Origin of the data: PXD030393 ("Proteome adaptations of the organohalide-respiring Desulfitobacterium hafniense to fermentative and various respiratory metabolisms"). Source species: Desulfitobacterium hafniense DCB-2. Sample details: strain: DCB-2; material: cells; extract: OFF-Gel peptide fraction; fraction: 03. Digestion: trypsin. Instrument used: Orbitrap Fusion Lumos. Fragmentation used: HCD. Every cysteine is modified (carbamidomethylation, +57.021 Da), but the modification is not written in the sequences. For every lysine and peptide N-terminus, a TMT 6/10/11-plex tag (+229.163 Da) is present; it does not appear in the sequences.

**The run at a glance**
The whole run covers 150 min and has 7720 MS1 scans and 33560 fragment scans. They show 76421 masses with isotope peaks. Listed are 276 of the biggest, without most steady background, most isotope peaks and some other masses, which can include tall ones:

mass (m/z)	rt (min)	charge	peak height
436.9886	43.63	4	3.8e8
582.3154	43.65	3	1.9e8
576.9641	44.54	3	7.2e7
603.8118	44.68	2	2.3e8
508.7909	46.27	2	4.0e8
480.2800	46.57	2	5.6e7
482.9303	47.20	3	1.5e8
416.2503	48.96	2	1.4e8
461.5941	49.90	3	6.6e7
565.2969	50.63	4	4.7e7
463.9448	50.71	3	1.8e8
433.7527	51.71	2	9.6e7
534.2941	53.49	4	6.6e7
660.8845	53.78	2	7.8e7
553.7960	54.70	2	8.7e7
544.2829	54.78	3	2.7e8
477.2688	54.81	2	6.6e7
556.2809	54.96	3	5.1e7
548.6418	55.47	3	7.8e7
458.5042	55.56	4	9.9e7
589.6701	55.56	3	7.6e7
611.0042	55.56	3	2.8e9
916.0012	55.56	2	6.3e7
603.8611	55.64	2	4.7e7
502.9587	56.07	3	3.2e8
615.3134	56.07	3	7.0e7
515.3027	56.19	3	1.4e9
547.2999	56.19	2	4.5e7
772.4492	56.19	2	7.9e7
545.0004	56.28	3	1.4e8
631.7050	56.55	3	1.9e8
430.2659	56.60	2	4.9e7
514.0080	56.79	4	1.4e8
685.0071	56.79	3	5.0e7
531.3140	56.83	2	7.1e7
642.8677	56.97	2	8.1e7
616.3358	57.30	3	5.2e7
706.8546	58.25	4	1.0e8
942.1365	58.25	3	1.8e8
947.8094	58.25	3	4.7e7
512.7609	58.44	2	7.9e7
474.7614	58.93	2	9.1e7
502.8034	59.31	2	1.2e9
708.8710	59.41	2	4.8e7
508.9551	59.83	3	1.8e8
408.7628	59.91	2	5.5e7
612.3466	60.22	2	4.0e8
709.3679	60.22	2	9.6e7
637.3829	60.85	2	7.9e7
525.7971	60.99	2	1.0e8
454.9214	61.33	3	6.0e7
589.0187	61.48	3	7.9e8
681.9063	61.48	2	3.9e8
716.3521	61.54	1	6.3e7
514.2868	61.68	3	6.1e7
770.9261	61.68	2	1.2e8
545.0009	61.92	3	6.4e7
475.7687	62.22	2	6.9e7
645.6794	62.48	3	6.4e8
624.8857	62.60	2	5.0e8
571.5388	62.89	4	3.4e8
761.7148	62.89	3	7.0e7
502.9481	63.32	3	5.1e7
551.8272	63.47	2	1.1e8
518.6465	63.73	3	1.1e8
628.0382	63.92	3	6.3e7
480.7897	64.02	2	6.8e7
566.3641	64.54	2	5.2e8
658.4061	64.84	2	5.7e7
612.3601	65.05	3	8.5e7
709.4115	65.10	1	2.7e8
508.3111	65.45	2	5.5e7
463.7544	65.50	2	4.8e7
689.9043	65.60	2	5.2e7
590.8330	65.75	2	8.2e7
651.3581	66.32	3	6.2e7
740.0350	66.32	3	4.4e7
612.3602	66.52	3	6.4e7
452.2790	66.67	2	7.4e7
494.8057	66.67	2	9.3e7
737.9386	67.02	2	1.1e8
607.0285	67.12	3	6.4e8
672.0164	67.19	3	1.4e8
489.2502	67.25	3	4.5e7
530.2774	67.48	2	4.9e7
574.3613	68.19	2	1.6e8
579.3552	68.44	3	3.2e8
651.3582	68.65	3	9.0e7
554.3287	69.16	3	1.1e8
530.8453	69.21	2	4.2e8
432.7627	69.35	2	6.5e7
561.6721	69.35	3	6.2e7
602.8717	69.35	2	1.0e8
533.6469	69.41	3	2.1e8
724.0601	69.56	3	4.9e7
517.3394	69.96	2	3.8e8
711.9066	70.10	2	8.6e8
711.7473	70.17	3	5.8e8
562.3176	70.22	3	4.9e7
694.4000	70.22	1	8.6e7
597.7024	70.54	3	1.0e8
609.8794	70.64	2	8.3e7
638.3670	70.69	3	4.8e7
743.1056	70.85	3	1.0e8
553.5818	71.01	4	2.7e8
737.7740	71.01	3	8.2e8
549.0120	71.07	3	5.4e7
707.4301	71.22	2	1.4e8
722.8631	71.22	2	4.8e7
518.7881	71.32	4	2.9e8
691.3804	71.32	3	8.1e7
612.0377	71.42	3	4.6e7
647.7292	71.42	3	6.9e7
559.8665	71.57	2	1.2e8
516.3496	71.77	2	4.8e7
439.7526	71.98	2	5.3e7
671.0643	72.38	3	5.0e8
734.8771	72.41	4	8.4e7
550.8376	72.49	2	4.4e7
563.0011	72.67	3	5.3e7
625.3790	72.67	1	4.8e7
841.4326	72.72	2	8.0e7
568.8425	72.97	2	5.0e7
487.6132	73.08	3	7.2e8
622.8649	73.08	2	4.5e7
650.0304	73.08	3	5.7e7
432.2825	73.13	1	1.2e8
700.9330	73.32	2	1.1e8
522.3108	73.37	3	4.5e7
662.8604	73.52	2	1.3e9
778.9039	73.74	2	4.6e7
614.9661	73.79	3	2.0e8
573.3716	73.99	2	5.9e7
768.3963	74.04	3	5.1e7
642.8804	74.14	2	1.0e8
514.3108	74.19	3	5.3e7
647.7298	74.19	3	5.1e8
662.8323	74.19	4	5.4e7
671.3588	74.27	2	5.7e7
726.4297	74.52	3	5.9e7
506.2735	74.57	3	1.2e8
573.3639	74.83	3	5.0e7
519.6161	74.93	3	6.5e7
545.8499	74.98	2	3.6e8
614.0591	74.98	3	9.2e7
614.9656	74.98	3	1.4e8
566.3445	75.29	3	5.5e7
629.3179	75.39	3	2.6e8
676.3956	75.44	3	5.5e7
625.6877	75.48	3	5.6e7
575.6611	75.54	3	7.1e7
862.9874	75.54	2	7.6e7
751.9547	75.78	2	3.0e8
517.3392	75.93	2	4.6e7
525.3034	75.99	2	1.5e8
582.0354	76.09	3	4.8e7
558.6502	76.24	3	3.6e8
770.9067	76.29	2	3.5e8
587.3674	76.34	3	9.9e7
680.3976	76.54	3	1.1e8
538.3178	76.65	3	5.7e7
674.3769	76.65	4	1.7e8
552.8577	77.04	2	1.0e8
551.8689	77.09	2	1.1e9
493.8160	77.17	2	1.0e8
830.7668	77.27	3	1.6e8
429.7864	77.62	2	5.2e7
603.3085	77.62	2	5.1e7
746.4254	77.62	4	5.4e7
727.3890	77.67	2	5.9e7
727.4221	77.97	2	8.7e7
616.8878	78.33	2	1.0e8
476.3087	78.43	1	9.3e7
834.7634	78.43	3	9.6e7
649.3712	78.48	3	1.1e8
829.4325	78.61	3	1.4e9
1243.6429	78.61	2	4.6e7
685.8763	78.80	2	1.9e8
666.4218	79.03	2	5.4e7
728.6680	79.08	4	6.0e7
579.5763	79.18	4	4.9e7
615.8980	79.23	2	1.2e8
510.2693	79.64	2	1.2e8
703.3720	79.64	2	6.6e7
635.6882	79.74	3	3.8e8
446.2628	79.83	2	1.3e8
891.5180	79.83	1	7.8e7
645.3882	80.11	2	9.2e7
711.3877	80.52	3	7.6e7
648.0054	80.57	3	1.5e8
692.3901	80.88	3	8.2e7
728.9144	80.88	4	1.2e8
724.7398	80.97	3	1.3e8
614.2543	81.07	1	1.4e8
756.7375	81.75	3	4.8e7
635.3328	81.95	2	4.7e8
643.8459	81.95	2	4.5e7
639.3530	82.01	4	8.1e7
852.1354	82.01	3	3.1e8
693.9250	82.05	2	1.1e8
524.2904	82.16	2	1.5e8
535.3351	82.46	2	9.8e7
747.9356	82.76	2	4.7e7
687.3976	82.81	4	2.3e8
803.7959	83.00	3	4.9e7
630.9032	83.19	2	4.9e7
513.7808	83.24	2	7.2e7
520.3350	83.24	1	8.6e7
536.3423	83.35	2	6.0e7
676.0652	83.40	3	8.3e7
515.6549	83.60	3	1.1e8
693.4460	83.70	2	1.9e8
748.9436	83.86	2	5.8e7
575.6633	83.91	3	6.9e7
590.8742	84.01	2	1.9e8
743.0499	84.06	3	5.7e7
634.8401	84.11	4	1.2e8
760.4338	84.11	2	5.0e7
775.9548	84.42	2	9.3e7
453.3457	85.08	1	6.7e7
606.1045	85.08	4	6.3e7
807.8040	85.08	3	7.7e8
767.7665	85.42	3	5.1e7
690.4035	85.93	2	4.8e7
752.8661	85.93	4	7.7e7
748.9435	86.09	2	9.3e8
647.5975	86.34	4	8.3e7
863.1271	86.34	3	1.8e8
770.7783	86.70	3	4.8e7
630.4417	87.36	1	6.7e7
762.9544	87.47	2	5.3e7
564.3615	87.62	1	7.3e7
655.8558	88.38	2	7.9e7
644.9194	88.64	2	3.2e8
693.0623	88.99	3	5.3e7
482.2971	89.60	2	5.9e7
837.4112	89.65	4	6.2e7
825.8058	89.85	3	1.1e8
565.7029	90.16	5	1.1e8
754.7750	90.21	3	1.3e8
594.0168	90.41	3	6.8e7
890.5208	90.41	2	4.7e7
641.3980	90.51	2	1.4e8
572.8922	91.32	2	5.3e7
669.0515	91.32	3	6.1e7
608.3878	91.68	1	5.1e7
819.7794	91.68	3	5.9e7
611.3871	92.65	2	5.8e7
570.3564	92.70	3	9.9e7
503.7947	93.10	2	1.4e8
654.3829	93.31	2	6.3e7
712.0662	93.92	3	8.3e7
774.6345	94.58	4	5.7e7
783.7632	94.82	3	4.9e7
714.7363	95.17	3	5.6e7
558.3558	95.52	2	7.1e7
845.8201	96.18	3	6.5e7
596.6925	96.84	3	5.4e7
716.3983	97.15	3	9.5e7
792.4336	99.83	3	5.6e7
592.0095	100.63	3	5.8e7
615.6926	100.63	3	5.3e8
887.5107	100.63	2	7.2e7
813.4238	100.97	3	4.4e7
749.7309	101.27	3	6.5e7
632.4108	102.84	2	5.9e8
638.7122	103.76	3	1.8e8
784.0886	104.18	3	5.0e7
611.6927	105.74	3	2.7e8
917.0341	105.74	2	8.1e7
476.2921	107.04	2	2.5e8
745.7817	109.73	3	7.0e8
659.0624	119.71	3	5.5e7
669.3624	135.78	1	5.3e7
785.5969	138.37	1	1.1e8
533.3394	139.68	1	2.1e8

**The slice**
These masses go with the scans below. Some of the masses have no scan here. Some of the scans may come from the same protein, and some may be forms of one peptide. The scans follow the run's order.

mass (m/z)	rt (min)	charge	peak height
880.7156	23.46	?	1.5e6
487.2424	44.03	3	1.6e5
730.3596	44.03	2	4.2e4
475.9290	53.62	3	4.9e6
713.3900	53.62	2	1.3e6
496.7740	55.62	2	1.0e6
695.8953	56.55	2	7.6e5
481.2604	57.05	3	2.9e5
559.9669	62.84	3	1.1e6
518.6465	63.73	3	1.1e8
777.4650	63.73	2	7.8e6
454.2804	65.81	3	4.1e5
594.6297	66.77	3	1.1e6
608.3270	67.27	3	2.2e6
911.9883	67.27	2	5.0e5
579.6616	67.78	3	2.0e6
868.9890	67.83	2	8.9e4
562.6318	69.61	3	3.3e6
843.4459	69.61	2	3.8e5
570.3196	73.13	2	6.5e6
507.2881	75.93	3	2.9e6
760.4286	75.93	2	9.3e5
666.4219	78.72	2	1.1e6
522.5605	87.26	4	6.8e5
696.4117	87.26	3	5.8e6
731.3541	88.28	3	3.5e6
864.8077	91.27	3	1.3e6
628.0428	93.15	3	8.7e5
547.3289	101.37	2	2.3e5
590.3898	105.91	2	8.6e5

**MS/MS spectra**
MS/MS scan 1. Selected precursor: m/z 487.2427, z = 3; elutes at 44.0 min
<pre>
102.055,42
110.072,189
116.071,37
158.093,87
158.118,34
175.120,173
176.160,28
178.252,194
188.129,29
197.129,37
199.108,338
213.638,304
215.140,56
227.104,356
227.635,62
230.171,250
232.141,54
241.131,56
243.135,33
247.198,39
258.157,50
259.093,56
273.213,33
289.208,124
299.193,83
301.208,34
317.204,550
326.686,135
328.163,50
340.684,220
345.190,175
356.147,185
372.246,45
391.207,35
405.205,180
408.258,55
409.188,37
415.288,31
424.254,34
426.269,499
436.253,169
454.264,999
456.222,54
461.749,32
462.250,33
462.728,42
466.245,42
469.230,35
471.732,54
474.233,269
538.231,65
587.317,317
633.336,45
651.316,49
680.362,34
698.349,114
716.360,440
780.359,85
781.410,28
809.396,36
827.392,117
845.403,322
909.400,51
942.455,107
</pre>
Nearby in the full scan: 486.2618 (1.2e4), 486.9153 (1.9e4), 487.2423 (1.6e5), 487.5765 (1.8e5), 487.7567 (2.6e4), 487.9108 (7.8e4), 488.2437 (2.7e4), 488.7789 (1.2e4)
Labelled peaks: 175.120 is y1, 409.188 is y3, 538.231 is y4, 651.316 is y5, 780.359 is y6, 909.400 is y7, 317.204 is b1, 454.264 is b2, 227.635 is b2^2, 680.362 is b4, 340.684 is b4^2, 809.396 is b5, 405.205 is b5^2, 461.749 is b6^2, 158.093 is y1-17, 258.157 is y2-64, 345.190 is y3-64, 474.233 is y4-64, 587.317 is y5-64, 716.360 is y6-64, 845.403 is y7-64, 942.455 is y8-64, 436.253 is b2-18, 289.208 is a1, 426.269 is a2, 781.410 is a5, 199.108 is int PE-28, 215.140 is int EI-28, 227.104 is int PE, 243.135 is int EI, 259.093 is int EE, 356.147 is int PEE, 469.230 is int PEEI, 102.055 is Imm-E, 110.072 is Imm-H, 230.171 is whole tag, 462.250 is b6^2+i
First choice: SHPEEIESM[+15.9949]R
P(correct): 99%
From: Monogalactosyldiacylglycerol synthase (Dhaf_4379, B8FVI2)

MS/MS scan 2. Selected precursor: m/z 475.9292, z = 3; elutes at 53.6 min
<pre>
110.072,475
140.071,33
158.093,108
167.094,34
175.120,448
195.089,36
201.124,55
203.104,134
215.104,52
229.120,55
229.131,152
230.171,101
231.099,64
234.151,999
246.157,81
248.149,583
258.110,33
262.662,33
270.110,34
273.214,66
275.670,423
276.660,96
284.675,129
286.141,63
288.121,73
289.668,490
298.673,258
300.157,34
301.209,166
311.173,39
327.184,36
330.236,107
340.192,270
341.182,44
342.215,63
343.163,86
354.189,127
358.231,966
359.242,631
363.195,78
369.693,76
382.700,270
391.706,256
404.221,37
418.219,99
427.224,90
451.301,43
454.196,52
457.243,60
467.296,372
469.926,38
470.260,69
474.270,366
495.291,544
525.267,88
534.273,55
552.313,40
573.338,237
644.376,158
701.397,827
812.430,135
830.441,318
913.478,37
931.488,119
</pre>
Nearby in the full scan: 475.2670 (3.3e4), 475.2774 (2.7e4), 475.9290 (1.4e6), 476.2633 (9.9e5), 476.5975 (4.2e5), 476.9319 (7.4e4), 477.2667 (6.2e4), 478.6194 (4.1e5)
Labelled peaks: 175.120 is y1, 246.157 is y2, 359.242 is y3, 474.270 is y4, 573.338 is y5, 644.376 is y6, 701.397 is y7, 830.441 is y8, 931.488 is y9, 301.209 is b1, 358.231 is b2, 495.291 is b3, 248.149 is b3^2, 298.673 is b4^2, 363.195 is b5^2, 391.706 is b6^2, 427.224 is b7^2, 534.273 is b9^2, 158.093 is y1-17, 229.131 is y2-17, 342.215 is y3-17, 457.243 is y4-17, 812.430 is y8-18, 913.478 is y9-18, 289.668 is b4-18^2, 354.189 is b5-18^2, 382.700 is b6-18^2, 418.219 is b7-18^2, 525.267 is b9-18^2, 273.214 is a1, 330.236 is a2, 467.296 is a3, 469.926 is precursor-18^3, 167.094 is int GH-28, 195.089 is int GH, 201.124 is int DL-28, 203.104 is int TE-28, 215.104 is int VD, 229.120 is int DL, 231.099 is int TE, 258.110 is int EGA, 270.110 is int TEG-18, 286.141 is int AVD, 288.121 is int TEG, 300.157 is int DLA, 343.163 is int GAVD, 110.072 is Imm-H, 230.171 is whole tag
First choice: AGHTEGAVDLAR
P(correct): 99%
From: Riboflavin biosynthesis protein RibBA (ribBA, B8FXB5)

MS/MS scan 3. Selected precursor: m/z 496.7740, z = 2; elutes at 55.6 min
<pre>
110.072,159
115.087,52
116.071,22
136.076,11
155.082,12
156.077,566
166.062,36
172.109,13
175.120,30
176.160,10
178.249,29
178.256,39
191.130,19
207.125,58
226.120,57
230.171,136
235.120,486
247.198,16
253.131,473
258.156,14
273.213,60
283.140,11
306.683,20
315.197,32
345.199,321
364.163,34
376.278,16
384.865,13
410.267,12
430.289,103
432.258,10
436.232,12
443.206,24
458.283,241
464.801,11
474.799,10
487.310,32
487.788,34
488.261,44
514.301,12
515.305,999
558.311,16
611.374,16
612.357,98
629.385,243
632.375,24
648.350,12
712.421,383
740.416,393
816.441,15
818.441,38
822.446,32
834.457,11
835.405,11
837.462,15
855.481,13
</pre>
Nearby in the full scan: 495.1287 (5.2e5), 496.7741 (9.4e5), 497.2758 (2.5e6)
Labelled peaks: 156.077 is y1, 253.131 is y2, 648.350 is y6, 345.199 is b1, 458.283 is b2, 515.305 is b3, 612.357 is b4, 740.416 is b5, 235.120 is y2-18, 364.163 is y3-17, 430.289 is a2, 487.310 is a3, 712.421 is a5, 488.261 is precursor-17^2, 155.082 is int GP, 226.120 is int PQ, 283.140 is int GPQ, 110.072 is Imm-H, 230.171 is whole tag
First choice: DLGPQPH
P(correct): 98%
From: Amino acid permease-associated region (Dhaf_2592, B8FVB0)

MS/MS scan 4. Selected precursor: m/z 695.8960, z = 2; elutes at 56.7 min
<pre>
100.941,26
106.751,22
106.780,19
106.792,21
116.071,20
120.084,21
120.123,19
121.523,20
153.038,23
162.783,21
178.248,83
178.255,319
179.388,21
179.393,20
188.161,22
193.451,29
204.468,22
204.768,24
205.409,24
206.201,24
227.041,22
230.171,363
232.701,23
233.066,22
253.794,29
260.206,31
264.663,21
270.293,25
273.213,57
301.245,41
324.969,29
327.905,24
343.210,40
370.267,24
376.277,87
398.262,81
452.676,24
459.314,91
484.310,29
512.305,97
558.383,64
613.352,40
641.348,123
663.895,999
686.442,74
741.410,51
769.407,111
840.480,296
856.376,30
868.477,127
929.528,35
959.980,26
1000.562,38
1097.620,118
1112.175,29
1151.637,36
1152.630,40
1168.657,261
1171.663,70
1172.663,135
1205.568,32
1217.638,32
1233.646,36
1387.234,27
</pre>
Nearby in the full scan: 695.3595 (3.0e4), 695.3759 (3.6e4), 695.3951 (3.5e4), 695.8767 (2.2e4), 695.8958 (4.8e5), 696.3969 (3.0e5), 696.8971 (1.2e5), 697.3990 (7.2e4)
Labelled peaks: 376.277 is y1, 398.262 is b2, 512.305 is b3, 641.348 is b4, 769.407 is b5, 868.477 is b6, 459.314 is y2-64, 558.383 is y3-64, 686.442 is y4-64, 929.528 is y6-64, 1000.562 is y7-64, 370.267 is a2, 484.310 is a3, 613.352 is a4, 741.410 is a5, 840.480 is a6, 663.895 is precursor-64^2, 230.171 is whole tag
First choice: PANEQVM[+15.9949]K
P(correct): 85%
Other candidates: none of these 15%
From: Large ribosomal subunit protein bL20 (rplT, B8FZK2)

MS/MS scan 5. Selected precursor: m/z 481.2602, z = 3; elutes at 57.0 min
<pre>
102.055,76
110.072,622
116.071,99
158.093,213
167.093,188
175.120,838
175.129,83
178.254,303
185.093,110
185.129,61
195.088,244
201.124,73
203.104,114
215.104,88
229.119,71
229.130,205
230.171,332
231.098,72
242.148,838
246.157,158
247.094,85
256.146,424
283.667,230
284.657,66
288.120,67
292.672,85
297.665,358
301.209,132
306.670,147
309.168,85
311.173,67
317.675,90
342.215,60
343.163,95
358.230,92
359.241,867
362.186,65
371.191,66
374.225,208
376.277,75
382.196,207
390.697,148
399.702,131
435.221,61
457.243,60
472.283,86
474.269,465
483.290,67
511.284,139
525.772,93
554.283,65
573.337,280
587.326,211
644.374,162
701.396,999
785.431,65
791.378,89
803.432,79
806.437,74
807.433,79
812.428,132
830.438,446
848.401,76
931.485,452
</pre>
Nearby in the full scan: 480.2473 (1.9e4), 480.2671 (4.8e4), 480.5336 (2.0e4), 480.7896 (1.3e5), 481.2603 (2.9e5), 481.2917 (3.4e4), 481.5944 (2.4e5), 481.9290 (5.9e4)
Compared with scan 2, this peptide measures about 15.99 Da heavier. Shared peaks include that scan's y2, y3, y4, y5, y6, y7, y8 and y9. Moved by the same mass, divided by the ion's charge: scan 2's b3 to 511.284, b3^2 to 256.146, b4^2 to 306.670, b5^2 to 371.191, b6^2 to 399.702.
Labelled peaks: 175.120 is y1, 246.157 is y2, 359.241 is y3, 474.269 is y4, 573.337 is y5, 644.374 is y6, 701.396 is y7, 830.438 is y8, 931.485 is y9, 301.209 is b1, 358.230 is b2, 511.284 is b3, 256.146 is b3^2, 306.670 is b4^2, 371.191 is b5^2, 399.702 is b6^2, 435.221 is b7^2, 158.093 is y1-17, 229.130 is y2-17, 342.215 is y3-17, 457.243 is y4-17, 812.428 is y8-18, 297.665 is b4-18^2, 362.186 is b5-18^2, 390.697 is b6-18^2, 483.290 is a3, 185.129 is int LA, 201.124 is int DL-28, 203.104 is int TE-28, 215.104 is int VD, 229.119 is int DL, 231.098 is int TE, 288.120 is int TEG, 343.163 is int GAVD, 102.055 is Imm-E, 110.072 is Imm-H, 230.171 is whole tag
First choice: AGH[+15.9949]TEGAVDLAR
P(correct): 70%
Other candidates: none of these 30%
From: Riboflavin biosynthesis protein RibBA (ribBA, B8FXB5), if the peptide is right

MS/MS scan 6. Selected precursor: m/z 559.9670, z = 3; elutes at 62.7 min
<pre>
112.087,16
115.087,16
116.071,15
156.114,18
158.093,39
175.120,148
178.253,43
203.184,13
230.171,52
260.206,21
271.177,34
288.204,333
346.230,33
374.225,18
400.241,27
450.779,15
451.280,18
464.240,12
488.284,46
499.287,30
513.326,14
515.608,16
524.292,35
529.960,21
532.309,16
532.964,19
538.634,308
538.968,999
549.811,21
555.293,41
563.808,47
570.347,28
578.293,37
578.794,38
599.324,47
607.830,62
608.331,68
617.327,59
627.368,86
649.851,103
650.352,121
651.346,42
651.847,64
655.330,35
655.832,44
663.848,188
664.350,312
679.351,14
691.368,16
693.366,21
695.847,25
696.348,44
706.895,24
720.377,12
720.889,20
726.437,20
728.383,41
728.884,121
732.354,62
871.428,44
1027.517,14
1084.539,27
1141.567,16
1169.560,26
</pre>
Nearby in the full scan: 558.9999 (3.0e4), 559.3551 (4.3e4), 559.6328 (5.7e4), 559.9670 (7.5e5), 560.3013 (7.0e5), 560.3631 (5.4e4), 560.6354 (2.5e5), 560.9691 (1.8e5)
Labelled peaks: 175.120 is y1, 288.204 is y2, 488.284 is y4, 617.327 is y5, 732.354 is y6, 607.830 is y11^2, 651.346 is y12^2, 464.240 is b2, 691.368 is b5, 695.847 is b11^2, 158.093 is y1-17, 271.177 is y2-17, 871.428 is y7-17, 1027.517 is y9-17, 1084.539 is y10-17, 400.241 is b2-64, 513.326 is b3-64, 570.347 is b4-64, 627.368 is b5-64, 726.437 is b6-64, 538.634 is precursor-64^3, 112.087 is Imm-R-17, 230.171 is whole tag, 608.331 is y11^2+i, 651.847 is y12^2+i
First choice: M[+15.9949]SLGGVRDEAEIR
P(correct): 99%
From: Lon protease (lon, B8FVH1)

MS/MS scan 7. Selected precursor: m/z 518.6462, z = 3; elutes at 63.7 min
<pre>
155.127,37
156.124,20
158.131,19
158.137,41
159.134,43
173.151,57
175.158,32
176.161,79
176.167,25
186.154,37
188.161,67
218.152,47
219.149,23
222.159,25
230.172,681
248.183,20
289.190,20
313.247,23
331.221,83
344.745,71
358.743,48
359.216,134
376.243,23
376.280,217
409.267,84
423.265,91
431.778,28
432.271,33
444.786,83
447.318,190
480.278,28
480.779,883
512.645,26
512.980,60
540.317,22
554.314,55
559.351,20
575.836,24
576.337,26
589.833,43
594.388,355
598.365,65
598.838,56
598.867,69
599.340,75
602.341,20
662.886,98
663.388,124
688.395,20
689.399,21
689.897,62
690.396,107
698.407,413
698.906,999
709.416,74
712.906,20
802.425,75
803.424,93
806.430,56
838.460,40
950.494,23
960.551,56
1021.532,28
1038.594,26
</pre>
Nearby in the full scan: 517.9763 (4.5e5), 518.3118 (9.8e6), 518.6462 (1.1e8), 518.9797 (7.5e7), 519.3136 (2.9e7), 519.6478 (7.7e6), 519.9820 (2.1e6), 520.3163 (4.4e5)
Labelled peaks: 376.280 is y1, 447.318 is y2, 594.388 is y3, 709.416 is y4, 838.460 is y5, 598.365 is y6^2, 359.216 is b1, 358.743 is b2^2, 423.265 is b3^2, 960.551 is b4, 480.779 is b4^2, 554.314 is b5^2, 589.833 is b6^2, 331.221 is a1, 512.645 is precursor-18^3, 602.341 is int KED, 230.172 is whole tag, 598.867 is y6^2+i
First choice: EKEDFAK
P(correct): 99%
From: Protein GrpE (grpE, B8FUN5)

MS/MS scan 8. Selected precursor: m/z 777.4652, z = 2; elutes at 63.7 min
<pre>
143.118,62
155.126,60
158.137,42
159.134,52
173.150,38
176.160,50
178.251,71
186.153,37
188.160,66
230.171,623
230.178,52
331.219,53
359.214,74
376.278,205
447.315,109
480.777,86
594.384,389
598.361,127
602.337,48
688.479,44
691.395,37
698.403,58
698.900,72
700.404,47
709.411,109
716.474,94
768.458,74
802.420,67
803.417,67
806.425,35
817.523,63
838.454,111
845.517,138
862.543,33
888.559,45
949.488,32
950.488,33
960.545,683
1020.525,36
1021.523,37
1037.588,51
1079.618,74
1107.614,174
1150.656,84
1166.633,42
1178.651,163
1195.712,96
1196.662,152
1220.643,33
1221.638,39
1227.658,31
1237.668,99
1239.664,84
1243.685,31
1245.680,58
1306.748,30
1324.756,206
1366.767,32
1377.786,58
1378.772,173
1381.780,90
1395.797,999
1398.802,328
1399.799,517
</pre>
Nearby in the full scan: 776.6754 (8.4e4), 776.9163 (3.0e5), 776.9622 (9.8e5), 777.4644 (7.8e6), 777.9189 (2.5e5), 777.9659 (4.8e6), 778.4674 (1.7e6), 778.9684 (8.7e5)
Same neutral mass as scan 7, at another charge and at about the same time. Recurring here: scan 7's b4, b4^2, y1, y2, y3, y4, y5 and y6^2.
Labelled peaks: 376.278 is y1, 447.315 is y2, 594.384 is y3, 709.411 is y4, 838.454 is y5, 1195.712 is y6, 598.361 is y6^2, 359.214 is b1, 716.474 is b2, 845.517 is b3, 960.545 is b4, 480.777 is b4^2, 1107.614 is b5, 1178.651 is b6, 691.395 is y4-18, 331.219 is a1, 688.479 is a2, 817.523 is a3, 1079.618 is a5, 1150.656 is a6, 768.458 is precursor-18^2, 602.337 is int KED, 230.171 is whole tag
First choice: EKEDFAK
P(correct): 99%
From: Protein GrpE (grpE, B8FUN5)

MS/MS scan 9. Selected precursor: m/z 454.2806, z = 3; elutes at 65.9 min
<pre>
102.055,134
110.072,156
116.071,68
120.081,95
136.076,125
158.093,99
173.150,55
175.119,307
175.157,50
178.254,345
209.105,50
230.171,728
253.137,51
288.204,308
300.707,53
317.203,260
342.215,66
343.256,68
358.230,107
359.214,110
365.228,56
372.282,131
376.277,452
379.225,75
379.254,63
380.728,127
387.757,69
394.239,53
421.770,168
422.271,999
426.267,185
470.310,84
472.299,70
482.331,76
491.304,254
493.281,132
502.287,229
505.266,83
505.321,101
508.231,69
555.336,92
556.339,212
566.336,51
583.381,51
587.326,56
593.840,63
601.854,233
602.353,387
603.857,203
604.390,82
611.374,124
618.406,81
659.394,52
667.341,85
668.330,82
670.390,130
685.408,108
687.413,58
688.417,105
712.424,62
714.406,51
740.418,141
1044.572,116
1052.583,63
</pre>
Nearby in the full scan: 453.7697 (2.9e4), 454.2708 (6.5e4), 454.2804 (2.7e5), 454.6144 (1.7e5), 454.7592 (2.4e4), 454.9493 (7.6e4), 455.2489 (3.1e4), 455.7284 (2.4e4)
Labelled peaks: 376.277 is y1, 505.321 is y2, 618.406 is y3, 387.757 is y4^2, 359.214 is b1, 472.299 is b2, 587.326 is b3, 493.281 is b6^2, 102.055 is Imm-E, 230.171 is whole tag
First choice: EIDRLEK
P(correct): 85%
Other candidates: none of these 15%
From: Lon protease (lon, B8FVH1)

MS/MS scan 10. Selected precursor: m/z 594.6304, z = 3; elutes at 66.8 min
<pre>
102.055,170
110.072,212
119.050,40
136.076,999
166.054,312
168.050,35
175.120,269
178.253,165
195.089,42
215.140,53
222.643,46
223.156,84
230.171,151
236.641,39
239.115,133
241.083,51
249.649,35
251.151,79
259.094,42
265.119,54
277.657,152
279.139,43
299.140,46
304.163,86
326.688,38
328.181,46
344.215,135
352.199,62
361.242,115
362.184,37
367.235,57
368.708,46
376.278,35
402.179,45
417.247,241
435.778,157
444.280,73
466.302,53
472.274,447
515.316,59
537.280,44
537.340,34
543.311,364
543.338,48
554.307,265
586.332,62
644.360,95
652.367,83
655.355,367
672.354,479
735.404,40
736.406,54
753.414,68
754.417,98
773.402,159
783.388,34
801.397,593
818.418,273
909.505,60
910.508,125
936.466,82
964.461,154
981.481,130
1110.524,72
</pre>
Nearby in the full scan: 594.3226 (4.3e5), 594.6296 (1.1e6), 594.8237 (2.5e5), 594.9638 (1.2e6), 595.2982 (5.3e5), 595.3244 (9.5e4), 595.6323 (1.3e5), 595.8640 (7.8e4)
Labelled peaks: 175.120 is y1, 304.163 is y2, 417.247 is y3, 554.307 is y4, 277.657 is y4^2, 655.355 is y5, 328.181 is y5^2, 818.418 is y6, 981.481 is y7, 1110.524 is y8, 344.215 is b1, 472.274 is b2, 543.311 is b3, 672.354 is b4, 801.397 is b5, 964.461 is b6, 537.280 is y4-17, 783.388 is b5-18, 444.280 is a2, 515.316 is a3, 644.360 is a4, 773.402 is a5, 936.466 is a6, 223.156 is int HL-28, 239.115 is int TH, 241.083 is int EE-18, 251.151 is int HL, 259.094 is int EE, 265.119 is int YT, 352.199 is int THL, 402.179 is int YTH, 102.055 is Imm-E, 110.072 is Imm-H, 136.076 is Imm-Y, 230.171 is whole tag
First choice: NQAEEYYTHLQ[+0.9840]R
P(correct): 99%
From: Protein GrpE (grpE, B8FUN5)

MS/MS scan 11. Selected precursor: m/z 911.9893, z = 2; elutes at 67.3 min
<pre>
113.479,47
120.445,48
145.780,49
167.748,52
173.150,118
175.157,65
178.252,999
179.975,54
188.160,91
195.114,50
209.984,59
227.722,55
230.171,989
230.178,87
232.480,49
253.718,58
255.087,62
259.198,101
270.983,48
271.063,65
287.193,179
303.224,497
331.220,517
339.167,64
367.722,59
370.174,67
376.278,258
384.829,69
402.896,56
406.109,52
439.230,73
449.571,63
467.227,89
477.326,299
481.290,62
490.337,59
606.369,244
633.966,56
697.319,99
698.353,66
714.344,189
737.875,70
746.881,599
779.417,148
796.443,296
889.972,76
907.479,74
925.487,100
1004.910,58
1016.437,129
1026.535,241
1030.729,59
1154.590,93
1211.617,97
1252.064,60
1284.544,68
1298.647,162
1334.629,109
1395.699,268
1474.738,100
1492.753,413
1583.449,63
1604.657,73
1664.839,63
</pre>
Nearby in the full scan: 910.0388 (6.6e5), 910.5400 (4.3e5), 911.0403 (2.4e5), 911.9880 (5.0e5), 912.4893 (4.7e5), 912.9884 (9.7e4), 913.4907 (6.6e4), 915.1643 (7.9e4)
Labelled peaks: 376.278 is y1, 477.326 is y2, 606.369 is y3, 796.443 is y4, 925.487 is y5, 1026.535 is y6, 1154.590 is y7, 1211.617 is y8, 1298.647 is y9, 1395.699 is y10, 698.353 is y10^2, 1492.753 is y11, 746.881 is y11^2, 331.220 is b1, 907.479 is y5-18, 1474.738 is y11-18, 737.875 is y11-18^2, 303.224 is a1, 195.114 is int PP, 339.167 is int PPSG, 370.174 is int PSGQ, 467.227 is int PPSGQ, 230.171 is whole tag
First choice: TPPSGQTEW[+3.9949]ETK
P(correct): 90%
From: Protein GrpE (grpE, B8FUN5)

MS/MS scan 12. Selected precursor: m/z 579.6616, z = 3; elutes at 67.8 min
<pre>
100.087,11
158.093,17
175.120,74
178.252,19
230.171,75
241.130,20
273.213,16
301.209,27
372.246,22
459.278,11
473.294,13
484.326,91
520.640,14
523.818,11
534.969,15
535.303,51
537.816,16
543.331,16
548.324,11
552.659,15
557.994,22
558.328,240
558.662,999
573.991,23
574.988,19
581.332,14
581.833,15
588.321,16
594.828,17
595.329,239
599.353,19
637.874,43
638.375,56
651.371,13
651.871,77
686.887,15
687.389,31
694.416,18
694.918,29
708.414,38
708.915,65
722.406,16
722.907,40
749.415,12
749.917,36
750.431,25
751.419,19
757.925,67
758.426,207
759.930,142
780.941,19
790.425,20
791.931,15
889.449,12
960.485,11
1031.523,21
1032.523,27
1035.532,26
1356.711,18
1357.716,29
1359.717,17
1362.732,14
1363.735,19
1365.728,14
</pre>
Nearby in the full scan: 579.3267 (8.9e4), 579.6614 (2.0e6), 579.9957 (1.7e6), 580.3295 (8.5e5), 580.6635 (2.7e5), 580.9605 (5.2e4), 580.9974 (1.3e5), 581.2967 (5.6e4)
Labelled peaks: 175.120 is y1, 548.324 is y4, 1365.728 is y9, 301.209 is b1, 372.246 is b2, 459.278 is b3, 588.321 is b4, 473.294 is b5^2, 537.816 is b6^2, 595.329 is b7^2, 651.871 is b8^2, 708.414 is b9^2, 158.093 is y1-17, 484.326 is y4-64, 599.353 is y5-64, 273.213 is a1, 558.328 is precursor-64^3, 573.991 is precursor-17^3, 230.171 is whole tag, 708.915 is b9^2+i
First choice: AASEKEDILM[+15.9949]R
P(correct): 99%
From: Metal-sensitive transcriptional repressor (Dhaf_0855, B8FX32)

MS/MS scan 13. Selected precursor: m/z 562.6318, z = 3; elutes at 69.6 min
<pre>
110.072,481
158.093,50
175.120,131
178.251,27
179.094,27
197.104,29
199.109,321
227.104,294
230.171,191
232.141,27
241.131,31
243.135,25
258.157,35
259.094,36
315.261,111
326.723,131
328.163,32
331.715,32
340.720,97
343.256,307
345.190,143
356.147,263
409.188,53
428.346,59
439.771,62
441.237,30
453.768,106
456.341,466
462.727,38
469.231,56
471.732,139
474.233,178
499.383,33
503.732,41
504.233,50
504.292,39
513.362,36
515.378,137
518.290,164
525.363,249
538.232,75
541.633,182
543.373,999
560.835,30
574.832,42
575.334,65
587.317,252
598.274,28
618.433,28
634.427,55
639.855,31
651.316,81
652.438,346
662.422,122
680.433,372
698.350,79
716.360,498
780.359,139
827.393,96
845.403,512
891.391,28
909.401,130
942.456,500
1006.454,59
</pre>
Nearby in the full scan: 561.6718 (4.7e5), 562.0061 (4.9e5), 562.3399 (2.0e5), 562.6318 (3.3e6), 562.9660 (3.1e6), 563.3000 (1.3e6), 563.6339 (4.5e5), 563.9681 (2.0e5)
Compared with scan 1, the neutral mass is about 226.17 Da heavier. The peaks in common include that scan's y1, y3, y4, y5, y6 and y7. Moved by the same mass, divided by the ion's charge: that scan's b1 to 543.373 (b3 here), b2 to 680.433 (b4 here), b2^2 to 340.720 (b4^2 here), b4^2 to 453.768 (b6^2 here), b5^2 to 518.290 (b7^2 here).
Labelled peaks: 175.120 is y1, 409.188 is y3, 538.232 is y4, 651.316 is y5, 780.359 is y6, 909.401 is y7, 1006.454 is y8, 503.732 is y8^2, 343.256 is b1, 456.341 is b2, 543.373 is b3, 680.433 is b4, 340.720 is b4^2, 453.768 is b6^2, 518.290 is b7^2, 574.832 is b8^2, 158.093 is y1-17, 258.157 is y2-64, 345.190 is y3-64, 474.233 is y4-64, 587.317 is y5-64, 716.360 is y6-64, 845.403 is y7-64, 891.391 is y7-18, 942.456 is y8-64, 471.732 is y8-64^2, 525.363 is b3-18, 662.422 is b4-18, 331.715 is b4-18^2, 315.261 is a1, 428.346 is a2, 515.378 is a3, 652.438 is a4, 199.109 is int PE-28, 227.104 is int PE, 243.135 is int EI, 259.094 is int EE, 356.147 is int PEE, 469.231 is int PEEI, 598.274 is int PEEIE, 110.072 is Imm-H, 230.171 is whole tag, 504.233 is y8^2+i
First choice: LLSHPEEIESM[+15.9949]R
P(correct): 99%
From: Monogalactosyldiacylglycerol synthase (Dhaf_4379, B8FVI2)

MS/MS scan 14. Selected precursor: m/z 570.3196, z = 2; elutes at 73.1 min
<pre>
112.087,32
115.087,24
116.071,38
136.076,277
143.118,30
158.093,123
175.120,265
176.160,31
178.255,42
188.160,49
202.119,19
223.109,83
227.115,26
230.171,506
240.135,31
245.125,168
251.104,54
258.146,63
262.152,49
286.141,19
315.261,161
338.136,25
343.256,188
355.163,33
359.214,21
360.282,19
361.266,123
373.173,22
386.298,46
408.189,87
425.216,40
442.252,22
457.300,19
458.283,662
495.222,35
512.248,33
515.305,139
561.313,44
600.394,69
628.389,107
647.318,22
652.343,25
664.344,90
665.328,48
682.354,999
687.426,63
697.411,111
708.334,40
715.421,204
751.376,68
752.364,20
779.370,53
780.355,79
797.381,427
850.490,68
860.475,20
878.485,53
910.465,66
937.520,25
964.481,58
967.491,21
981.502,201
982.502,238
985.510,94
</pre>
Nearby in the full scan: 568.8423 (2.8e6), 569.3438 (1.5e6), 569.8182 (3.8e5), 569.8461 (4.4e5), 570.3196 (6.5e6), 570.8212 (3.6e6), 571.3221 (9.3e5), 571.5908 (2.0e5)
Labelled peaks: 175.120 is y1, 262.152 is y2, 425.216 is y3, 512.248 is y4, 682.354 is y6, 797.381 is y7, 343.256 is b1, 458.283 is b2, 515.305 is b3, 628.389 is b4, 715.421 is b5, 878.485 is b6, 158.093 is y1-17, 245.125 is y2-17, 408.189 is y3-17, 495.222 is y4-17, 664.344 is y6-18, 665.328 is y6-17, 779.370 is y7-18, 780.355 is y7-17, 697.411 is b5-18, 860.475 is b6-18, 315.261 is a1, 600.394 is a4, 687.426 is a5, 850.490 is a6, 561.313 is precursor-18^2, 223.109 is int SY-28, 240.135 is int GLS-18, 251.104 is int SY, 258.146 is int GLS, 286.141 is int N[+0.9840]GL, 338.136 is int SYS, 373.173 is int N[+0.9840]GLS, 112.087 is Imm-R-17, 136.076 is Imm-Y, 230.171 is whole tag
First choice: LN[+0.9840]GLSYSR
P(correct): 99%
From: Large ribosomal subunit protein bL20 (rplT, B8FZK2)

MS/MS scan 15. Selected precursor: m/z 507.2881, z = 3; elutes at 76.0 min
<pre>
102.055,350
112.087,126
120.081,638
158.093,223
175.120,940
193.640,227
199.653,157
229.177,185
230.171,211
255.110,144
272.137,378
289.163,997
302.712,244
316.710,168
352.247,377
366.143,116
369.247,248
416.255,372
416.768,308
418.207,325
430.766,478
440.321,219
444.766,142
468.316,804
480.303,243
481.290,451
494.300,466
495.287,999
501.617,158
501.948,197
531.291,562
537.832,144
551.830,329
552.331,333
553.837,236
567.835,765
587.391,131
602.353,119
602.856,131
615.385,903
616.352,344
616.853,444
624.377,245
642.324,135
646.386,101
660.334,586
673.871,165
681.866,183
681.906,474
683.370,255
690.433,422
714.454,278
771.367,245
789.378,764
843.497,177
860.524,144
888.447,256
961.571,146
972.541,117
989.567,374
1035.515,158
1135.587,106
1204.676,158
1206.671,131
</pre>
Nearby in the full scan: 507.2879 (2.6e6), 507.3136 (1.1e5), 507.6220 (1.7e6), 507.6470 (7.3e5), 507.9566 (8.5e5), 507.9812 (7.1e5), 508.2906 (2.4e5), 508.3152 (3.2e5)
Labelled peaks: 175.120 is y1, 289.163 is y2, 418.207 is y3, 531.291 is y4, 660.334 is y5, 789.378 is y6, 888.447 is y7, 1035.515 is y8, 193.640 is b1^2, 316.710 is b3^2, 860.524 is b5, 430.766 is b5^2, 989.567 is b6, 495.287 is b6^2, 551.830 is b7^2, 616.352 is b8^2, 158.093 is y1-17, 272.137 is y2-17, 642.324 is y5-18, 771.367 is y6-18, 468.316 is b2-17, 615.385 is b3-17, 714.454 is b4-17, 843.497 is b5-17, 972.541 is b6-17, 961.571 is a6, 501.617 is precursor-17^3, 102.055 is Imm-E, 112.087 is Imm-R-17, 120.081 is Imm-F, 230.171 is whole tag, 501.948 is precursor-17^3+i, 552.331 is b7^2+i, 616.853 is b8^2+i
First choice: RVFVEELENR
P(correct): 99%
From: CRISPR-associated endonuclease Cas1 (cas1, Q24TT9)

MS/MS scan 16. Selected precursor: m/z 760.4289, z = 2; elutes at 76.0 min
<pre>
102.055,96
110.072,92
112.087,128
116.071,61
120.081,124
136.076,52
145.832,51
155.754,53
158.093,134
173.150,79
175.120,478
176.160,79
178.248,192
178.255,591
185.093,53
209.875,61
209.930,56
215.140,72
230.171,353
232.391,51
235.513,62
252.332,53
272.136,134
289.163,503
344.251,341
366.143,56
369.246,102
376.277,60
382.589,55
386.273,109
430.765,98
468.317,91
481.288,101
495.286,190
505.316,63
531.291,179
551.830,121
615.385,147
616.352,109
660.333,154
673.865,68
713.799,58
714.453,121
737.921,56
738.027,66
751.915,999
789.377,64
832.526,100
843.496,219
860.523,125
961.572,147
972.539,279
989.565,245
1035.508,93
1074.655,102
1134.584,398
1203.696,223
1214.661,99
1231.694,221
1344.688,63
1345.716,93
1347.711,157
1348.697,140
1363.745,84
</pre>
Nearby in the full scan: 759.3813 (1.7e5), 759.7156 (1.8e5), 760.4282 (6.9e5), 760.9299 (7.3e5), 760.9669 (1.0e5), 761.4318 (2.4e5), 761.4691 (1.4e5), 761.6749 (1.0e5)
Same neutral mass as scan 15, in a different charge state and at about the same time. Shared peaks include that scan's b7^2, b8^2, y1, y2, y4, y5, y6 and y8.
Labelled peaks: 175.120 is y1, 289.163 is y2, 531.291 is y4, 660.333 is y5, 789.377 is y6, 1035.508 is y8, 1134.584 is y9, 386.273 is b1, 860.523 is b5, 430.765 is b5^2, 989.565 is b6, 495.286 is b6^2, 551.830 is b7^2, 1231.694 is b8, 616.352 is b8^2, 158.093 is y1-17, 272.136 is y2-17, 468.317 is b2-17, 615.385 is b3-17, 714.453 is b4-17, 843.496 is b5-17, 972.539 is b6-17, 1214.661 is b8-17, 832.526 is a5, 961.572 is a6, 1203.696 is a8, 751.915 is precursor-17^2, 102.055 is Imm-E, 112.087 is Imm-R-17, 120.081 is Imm-F, 230.171 is whole tag
First choice: RVFVEELENR
P(correct): 99%
From: CRISPR-associated endonuclease Cas1 (cas1, Q24TT9)

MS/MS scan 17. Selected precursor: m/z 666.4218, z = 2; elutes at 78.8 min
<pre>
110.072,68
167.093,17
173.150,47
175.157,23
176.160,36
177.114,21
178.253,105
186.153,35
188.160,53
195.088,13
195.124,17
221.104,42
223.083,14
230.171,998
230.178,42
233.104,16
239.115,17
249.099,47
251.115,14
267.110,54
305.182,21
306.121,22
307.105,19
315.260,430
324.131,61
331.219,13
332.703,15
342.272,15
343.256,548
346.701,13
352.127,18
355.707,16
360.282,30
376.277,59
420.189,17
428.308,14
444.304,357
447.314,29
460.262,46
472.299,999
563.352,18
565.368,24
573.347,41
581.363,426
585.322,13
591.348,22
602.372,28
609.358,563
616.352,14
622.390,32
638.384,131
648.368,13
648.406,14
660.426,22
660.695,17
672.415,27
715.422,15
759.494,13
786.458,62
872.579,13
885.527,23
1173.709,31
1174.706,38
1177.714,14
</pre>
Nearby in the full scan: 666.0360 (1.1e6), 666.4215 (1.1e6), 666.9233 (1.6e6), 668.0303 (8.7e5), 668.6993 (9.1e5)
Labelled peaks: 376.277 is y1, 447.314 is y2, 660.426 is y4, 759.494 is y5, 872.579 is y6, 331.219 is b1, 460.262 is b2, 573.347 is b3, 672.415 is b4, 786.458 is b5, 885.527 is b6, 230.171 is whole tag
First choice: TELVNVAK
P(correct): 85%
Other candidates: none of these 15%
From: Large ribosomal subunit protein bL20 (rplT, B8FZK2)

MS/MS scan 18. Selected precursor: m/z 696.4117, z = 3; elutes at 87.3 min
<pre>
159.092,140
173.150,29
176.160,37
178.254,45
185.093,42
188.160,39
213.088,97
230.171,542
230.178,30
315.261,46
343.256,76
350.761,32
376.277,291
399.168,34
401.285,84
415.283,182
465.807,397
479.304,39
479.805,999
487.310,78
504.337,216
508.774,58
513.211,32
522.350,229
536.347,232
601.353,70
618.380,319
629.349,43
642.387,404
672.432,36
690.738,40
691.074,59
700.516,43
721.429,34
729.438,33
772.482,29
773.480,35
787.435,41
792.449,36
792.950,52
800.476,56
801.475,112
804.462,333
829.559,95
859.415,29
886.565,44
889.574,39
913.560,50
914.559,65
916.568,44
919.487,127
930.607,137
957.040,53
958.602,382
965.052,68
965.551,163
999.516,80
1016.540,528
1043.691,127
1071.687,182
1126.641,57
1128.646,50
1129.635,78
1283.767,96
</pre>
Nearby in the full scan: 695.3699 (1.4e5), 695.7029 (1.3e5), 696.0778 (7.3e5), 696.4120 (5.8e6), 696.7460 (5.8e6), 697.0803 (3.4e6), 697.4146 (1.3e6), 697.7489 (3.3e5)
Labelled peaks: 376.277 is y1, 504.337 is y2, 618.380 is y3, 804.462 is y4, 919.487 is y5, 1016.540 is y6, 508.774 is y6^2, 1129.635 is y7, 343.256 is b1, 700.516 is b2, 350.761 is b2^2, 829.559 is b3, 415.283 is b3^2, 958.602 is b4, 479.805 is b4^2, 1071.687 is b5, 536.347 is b5^2, 1283.767 is b7, 642.387 is b7^2, 792.449 is b9^2, 487.310 is y2-17, 601.353 is y3-17, 787.435 is y4-17, 999.516 is y6-17, 315.261 is a1, 930.607 is a4, 1043.691 is a5, 690.738 is precursor-17^3, 185.093 is int PD-28, 213.088 is int PD, 399.168 is int PDW, 513.211 is int PDWN, 729.438 is int KEEI, 159.092 is Imm-W, 230.171 is whole tag, 691.074 is precursor-17^3+i, 792.950 is b9^2+i
First choice: LKEEIPDWNQK
P(correct): 99%
From: Metal-dependent carboxypeptidase (Dhaf_2889, B8FXJ3)

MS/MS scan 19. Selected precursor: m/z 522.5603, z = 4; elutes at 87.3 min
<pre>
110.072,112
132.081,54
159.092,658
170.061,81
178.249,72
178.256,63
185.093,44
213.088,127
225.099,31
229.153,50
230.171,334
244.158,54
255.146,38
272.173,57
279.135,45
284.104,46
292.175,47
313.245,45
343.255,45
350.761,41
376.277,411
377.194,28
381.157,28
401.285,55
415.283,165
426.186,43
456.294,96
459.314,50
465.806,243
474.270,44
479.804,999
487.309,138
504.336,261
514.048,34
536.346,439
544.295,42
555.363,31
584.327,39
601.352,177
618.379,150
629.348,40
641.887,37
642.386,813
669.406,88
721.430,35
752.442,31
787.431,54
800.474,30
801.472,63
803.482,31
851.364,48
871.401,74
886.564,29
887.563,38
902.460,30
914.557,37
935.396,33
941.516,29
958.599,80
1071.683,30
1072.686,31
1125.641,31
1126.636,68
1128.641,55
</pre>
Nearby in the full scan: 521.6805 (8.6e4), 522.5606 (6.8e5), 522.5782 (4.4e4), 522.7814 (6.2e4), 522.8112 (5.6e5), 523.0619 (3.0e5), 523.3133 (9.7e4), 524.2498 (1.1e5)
Same neutral mass as scan 18, at another charge and at about the same time. Shared peaks include that scan's b4, b4^2, b5, b5^2, b7^2, y1, y2 and y3.
Labelled peaks: 376.277 is y1, 504.336 is y2, 618.379 is y3, 343.255 is b1, 350.761 is b2^2, 415.283 is b3^2, 958.599 is b4, 479.804 is b4^2, 1071.683 is b5, 536.346 is b5^2, 642.386 is b7^2, 487.309 is y2-17, 244.158 is y2-17^2, 601.352 is y3-17, 787.431 is y4-17, 902.460 is y5-17, 185.093 is int PD-28, 213.088 is int PD, 159.092 is Imm-W, 230.171 is whole tag, 1072.686 is b5+i
First choice: LKEEIPDWNQK
P(correct): 99%
From: Metal-dependent carboxypeptidase (Dhaf_2889, B8FXJ3)

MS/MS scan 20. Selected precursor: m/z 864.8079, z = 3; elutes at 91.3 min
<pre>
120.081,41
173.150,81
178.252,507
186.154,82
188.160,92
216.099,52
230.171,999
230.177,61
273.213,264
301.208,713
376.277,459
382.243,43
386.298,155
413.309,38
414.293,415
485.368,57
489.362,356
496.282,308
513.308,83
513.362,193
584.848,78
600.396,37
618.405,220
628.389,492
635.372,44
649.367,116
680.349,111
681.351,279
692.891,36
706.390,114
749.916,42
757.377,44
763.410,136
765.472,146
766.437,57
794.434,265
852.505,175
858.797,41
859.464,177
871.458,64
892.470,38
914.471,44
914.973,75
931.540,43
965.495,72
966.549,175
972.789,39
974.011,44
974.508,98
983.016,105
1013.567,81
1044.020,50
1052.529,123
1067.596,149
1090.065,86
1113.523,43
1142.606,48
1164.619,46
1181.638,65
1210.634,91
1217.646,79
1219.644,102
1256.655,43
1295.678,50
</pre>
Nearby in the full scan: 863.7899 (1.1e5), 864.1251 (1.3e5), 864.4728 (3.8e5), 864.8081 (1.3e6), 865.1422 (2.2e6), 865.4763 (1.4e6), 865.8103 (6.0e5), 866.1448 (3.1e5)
Labelled peaks: no assignments
First choice: unknown

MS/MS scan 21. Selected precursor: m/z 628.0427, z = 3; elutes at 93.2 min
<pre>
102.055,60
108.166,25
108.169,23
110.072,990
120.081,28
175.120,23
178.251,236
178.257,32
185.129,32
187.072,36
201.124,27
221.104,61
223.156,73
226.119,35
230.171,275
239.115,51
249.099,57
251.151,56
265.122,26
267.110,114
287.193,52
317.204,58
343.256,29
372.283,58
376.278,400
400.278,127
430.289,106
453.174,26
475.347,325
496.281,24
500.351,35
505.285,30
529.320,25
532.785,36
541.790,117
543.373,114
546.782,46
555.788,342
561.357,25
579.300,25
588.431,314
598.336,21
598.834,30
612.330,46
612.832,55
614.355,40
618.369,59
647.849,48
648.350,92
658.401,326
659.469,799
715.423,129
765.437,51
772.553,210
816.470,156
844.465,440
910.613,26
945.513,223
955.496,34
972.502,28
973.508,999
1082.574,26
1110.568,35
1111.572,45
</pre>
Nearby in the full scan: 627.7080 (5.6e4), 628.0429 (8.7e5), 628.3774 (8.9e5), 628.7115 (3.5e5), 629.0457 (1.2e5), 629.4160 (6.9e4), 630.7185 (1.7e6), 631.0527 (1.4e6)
Labelled peaks: 376.278 is y1, 475.347 is y2, 588.431 is y3, 659.469 is y4, 772.553 is y5, 317.204 is b1, 430.289 is b2, 543.373 is b3, 658.401 is b4, 715.423 is b5, 844.465 is b6, 973.508 is b7, 1110.568 is b8, 555.788 is b8^2, 612.330 is b9^2, 647.849 is b10^2, 955.496 is b7-18, 546.782 is b8-18^2, 816.470 is a6, 945.513 is a7, 1082.574 is a8, 185.129 is int IA, 187.072 is int GQ[+0.9840], 223.156 is int HI-28, 239.115 is int EH-28, 249.099 is int EH-18, 251.151 is int HI, 267.110 is int EH, 453.174 is int GQ[+0.9840]EH, 102.055 is Imm-E, 110.072 is Imm-H, 230.171 is whole tag, 612.832 is b9^2+i, 1111.572 is b8+i
First choice: SLLDGQ[+0.9840]EHIALVK
P(correct): 99%
From: Riboflavin biosynthesis protein RibBA (ribBA, B8FXB5)

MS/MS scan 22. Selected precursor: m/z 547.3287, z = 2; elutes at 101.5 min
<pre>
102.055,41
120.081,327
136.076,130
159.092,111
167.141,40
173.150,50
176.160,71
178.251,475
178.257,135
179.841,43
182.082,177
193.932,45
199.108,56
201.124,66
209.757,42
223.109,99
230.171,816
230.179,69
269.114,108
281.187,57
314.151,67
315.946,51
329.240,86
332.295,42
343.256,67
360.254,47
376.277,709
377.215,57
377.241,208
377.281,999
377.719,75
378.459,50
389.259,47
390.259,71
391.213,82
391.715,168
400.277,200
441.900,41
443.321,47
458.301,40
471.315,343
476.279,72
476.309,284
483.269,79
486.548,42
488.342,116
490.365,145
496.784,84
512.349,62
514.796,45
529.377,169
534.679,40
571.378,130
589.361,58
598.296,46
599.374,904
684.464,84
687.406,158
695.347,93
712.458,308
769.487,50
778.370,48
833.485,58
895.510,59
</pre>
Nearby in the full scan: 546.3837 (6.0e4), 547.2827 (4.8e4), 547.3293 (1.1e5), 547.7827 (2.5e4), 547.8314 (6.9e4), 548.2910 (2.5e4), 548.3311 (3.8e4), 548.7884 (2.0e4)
Labelled peaks: 182.082 is y1, 269.114 is y2, 329.240 is b1, 400.277 is b2, 471.315 is b3, 599.374 is b4, 712.458 is b5, 443.321 is a3, 571.378 is a4, 684.464 is a5, 136.076 is Imm-Y, 230.171 is whole tag
First choice: VAAQILSY
P(correct): 99%
From: Uncharacterized protein (Dhaf_4385, B8FVI8)

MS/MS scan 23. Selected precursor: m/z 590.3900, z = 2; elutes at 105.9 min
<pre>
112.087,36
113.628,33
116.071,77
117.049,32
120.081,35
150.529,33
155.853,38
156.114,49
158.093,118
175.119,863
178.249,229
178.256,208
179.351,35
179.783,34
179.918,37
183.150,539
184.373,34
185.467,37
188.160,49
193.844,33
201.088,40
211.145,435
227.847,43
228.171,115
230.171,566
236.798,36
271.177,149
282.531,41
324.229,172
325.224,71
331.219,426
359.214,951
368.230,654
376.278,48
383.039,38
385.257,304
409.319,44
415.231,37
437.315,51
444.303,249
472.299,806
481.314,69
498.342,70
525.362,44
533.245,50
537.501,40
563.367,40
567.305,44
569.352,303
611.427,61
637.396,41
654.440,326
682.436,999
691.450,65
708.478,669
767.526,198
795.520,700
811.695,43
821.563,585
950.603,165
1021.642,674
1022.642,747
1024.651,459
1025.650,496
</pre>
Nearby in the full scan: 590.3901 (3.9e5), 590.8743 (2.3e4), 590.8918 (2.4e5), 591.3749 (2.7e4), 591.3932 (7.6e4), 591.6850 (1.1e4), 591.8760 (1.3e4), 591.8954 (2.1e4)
Labelled peaks: 175.119 is y1, 385.257 is y3, 498.342 is y4, 611.427 is y5, 708.478 is y6, 821.563 is y7, 359.214 is b1, 472.299 is b2, 569.352 is b3, 682.436 is b4, 795.520 is b5, 158.093 is y1-17, 271.177 is y2-17, 368.230 is y3-17, 481.314 is y4-17, 691.450 is y6-17, 331.219 is a1, 444.303 is a2, 654.440 is a4, 767.526 is a5, 183.150 is int LP-28, 211.145 is int LP, 324.229 is int LPL, 437.315 is int LPLL, 112.087 is Imm-R-17, 230.171 is whole tag
First choice: ELPLLPLR
P(correct): 99%
From: Lon protease (lon, B8FVH1)

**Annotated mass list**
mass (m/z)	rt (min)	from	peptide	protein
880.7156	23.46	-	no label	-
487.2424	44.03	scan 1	SHPEEIESM[+15.9949]R	Monogalactosyldiacylglycerol synthase (B8FVI2)
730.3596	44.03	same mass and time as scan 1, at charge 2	SHPEEIESM[+15.9949]R	Monogalactosyldiacylglycerol synthase (B8FVI2)
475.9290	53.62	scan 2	AGHTEGAVDLAR	ribBA
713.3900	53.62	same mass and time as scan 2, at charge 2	AGHTEGAVDLAR	ribBA
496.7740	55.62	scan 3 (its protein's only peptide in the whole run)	DLGPQPH	Amino acid permease-associated region (B8FVB0) (rests on one peptide)
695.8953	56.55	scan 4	PANEQVM[+15.9949]K	rplT
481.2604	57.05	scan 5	AGH[+15.9949]TEGAVDLAR (uncertain)	ribBA, if the peptide is right
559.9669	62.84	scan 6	M[+15.9949]SLGGVRDEAEIR	lon
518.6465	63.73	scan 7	EKEDFAK	grpE
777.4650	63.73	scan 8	EKEDFAK	grpE
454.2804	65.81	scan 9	EIDRLEK	lon
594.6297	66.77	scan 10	NQAEEYYTHLQ[+0.9840]R	grpE
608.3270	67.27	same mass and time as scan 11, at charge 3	TPPSGQTEW[+3.9949]ETK	grpE
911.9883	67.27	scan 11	TPPSGQTEW[+3.9949]ETK	grpE
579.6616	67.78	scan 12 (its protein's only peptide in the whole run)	AASEKEDILM[+15.9949]R	Metal-sensitive transcriptional repressor (B8FX32) (rests on one peptide)
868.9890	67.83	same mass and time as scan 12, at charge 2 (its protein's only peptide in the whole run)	AASEKEDILM[+15.9949]R	Metal-sensitive transcriptional repressor (B8FX32) (rests on one peptide)
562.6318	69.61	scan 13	LLSHPEEIESM[+15.9949]R	Monogalactosyldiacylglycerol synthase (B8FVI2)
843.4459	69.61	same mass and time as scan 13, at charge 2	LLSHPEEIESM[+15.9949]R	Monogalactosyldiacylglycerol synthase (B8FVI2)
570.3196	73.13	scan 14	LN[+0.9840]GLSYSR	rplT
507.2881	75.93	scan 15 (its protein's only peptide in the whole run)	RVFVEELENR	cas1 (rests on one peptide)
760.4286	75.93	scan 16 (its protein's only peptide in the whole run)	RVFVEELENR	cas1 (rests on one peptide)
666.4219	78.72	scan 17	TELVNVAK	rplT
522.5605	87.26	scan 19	LKEEIPDWNQK	Metal-dependent carboxypeptidase (B8FXJ3)
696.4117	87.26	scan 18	LKEEIPDWNQK	Metal-dependent carboxypeptidase (B8FXJ3)
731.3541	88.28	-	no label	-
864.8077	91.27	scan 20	no label	-
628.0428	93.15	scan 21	SLLDGQ[+0.9840]EHIALVK	ribBA
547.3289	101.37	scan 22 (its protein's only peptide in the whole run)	VAAQILSY	Uncharacterized protein (B8FVI8) (rests on one peptide)
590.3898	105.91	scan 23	ELPLLPLR	lon

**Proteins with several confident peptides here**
- Scans 1 and 13: 2 peptides of Monogalactosyldiacylglycerol synthase (Dhaf_4379, B8FVI2). These scans cover residues 337-348 of its 372 residues.
- Scans 2 and 21: 2 peptides of Riboflavin biosynthesis protein RibBA (ribBA, B8FXB5). These scans cover residues 142-153 and 229-241 of its 402 residues. Scan 5 may belong here too.
- Scans 4, 14 and 17: 3 peptides of Large ribosomal subunit protein bL20 (rplT, B8FZK2). These scans cover residues 34-41, 71-78 and 107-114 of its 120 residues.
- Scans 6, 9 and 23: 3 peptides of Lon protease (lon, B8FVH1). These scans cover residues 6-13, 271-277 and 377-389 of its 804 residues.
- Scans 7, 8, 10 and 11: 3 peptides of Protein GrpE (grpE, B8FUN5). These scans cover residues 8-19, 73-84 and 99-105 of its 213 residues.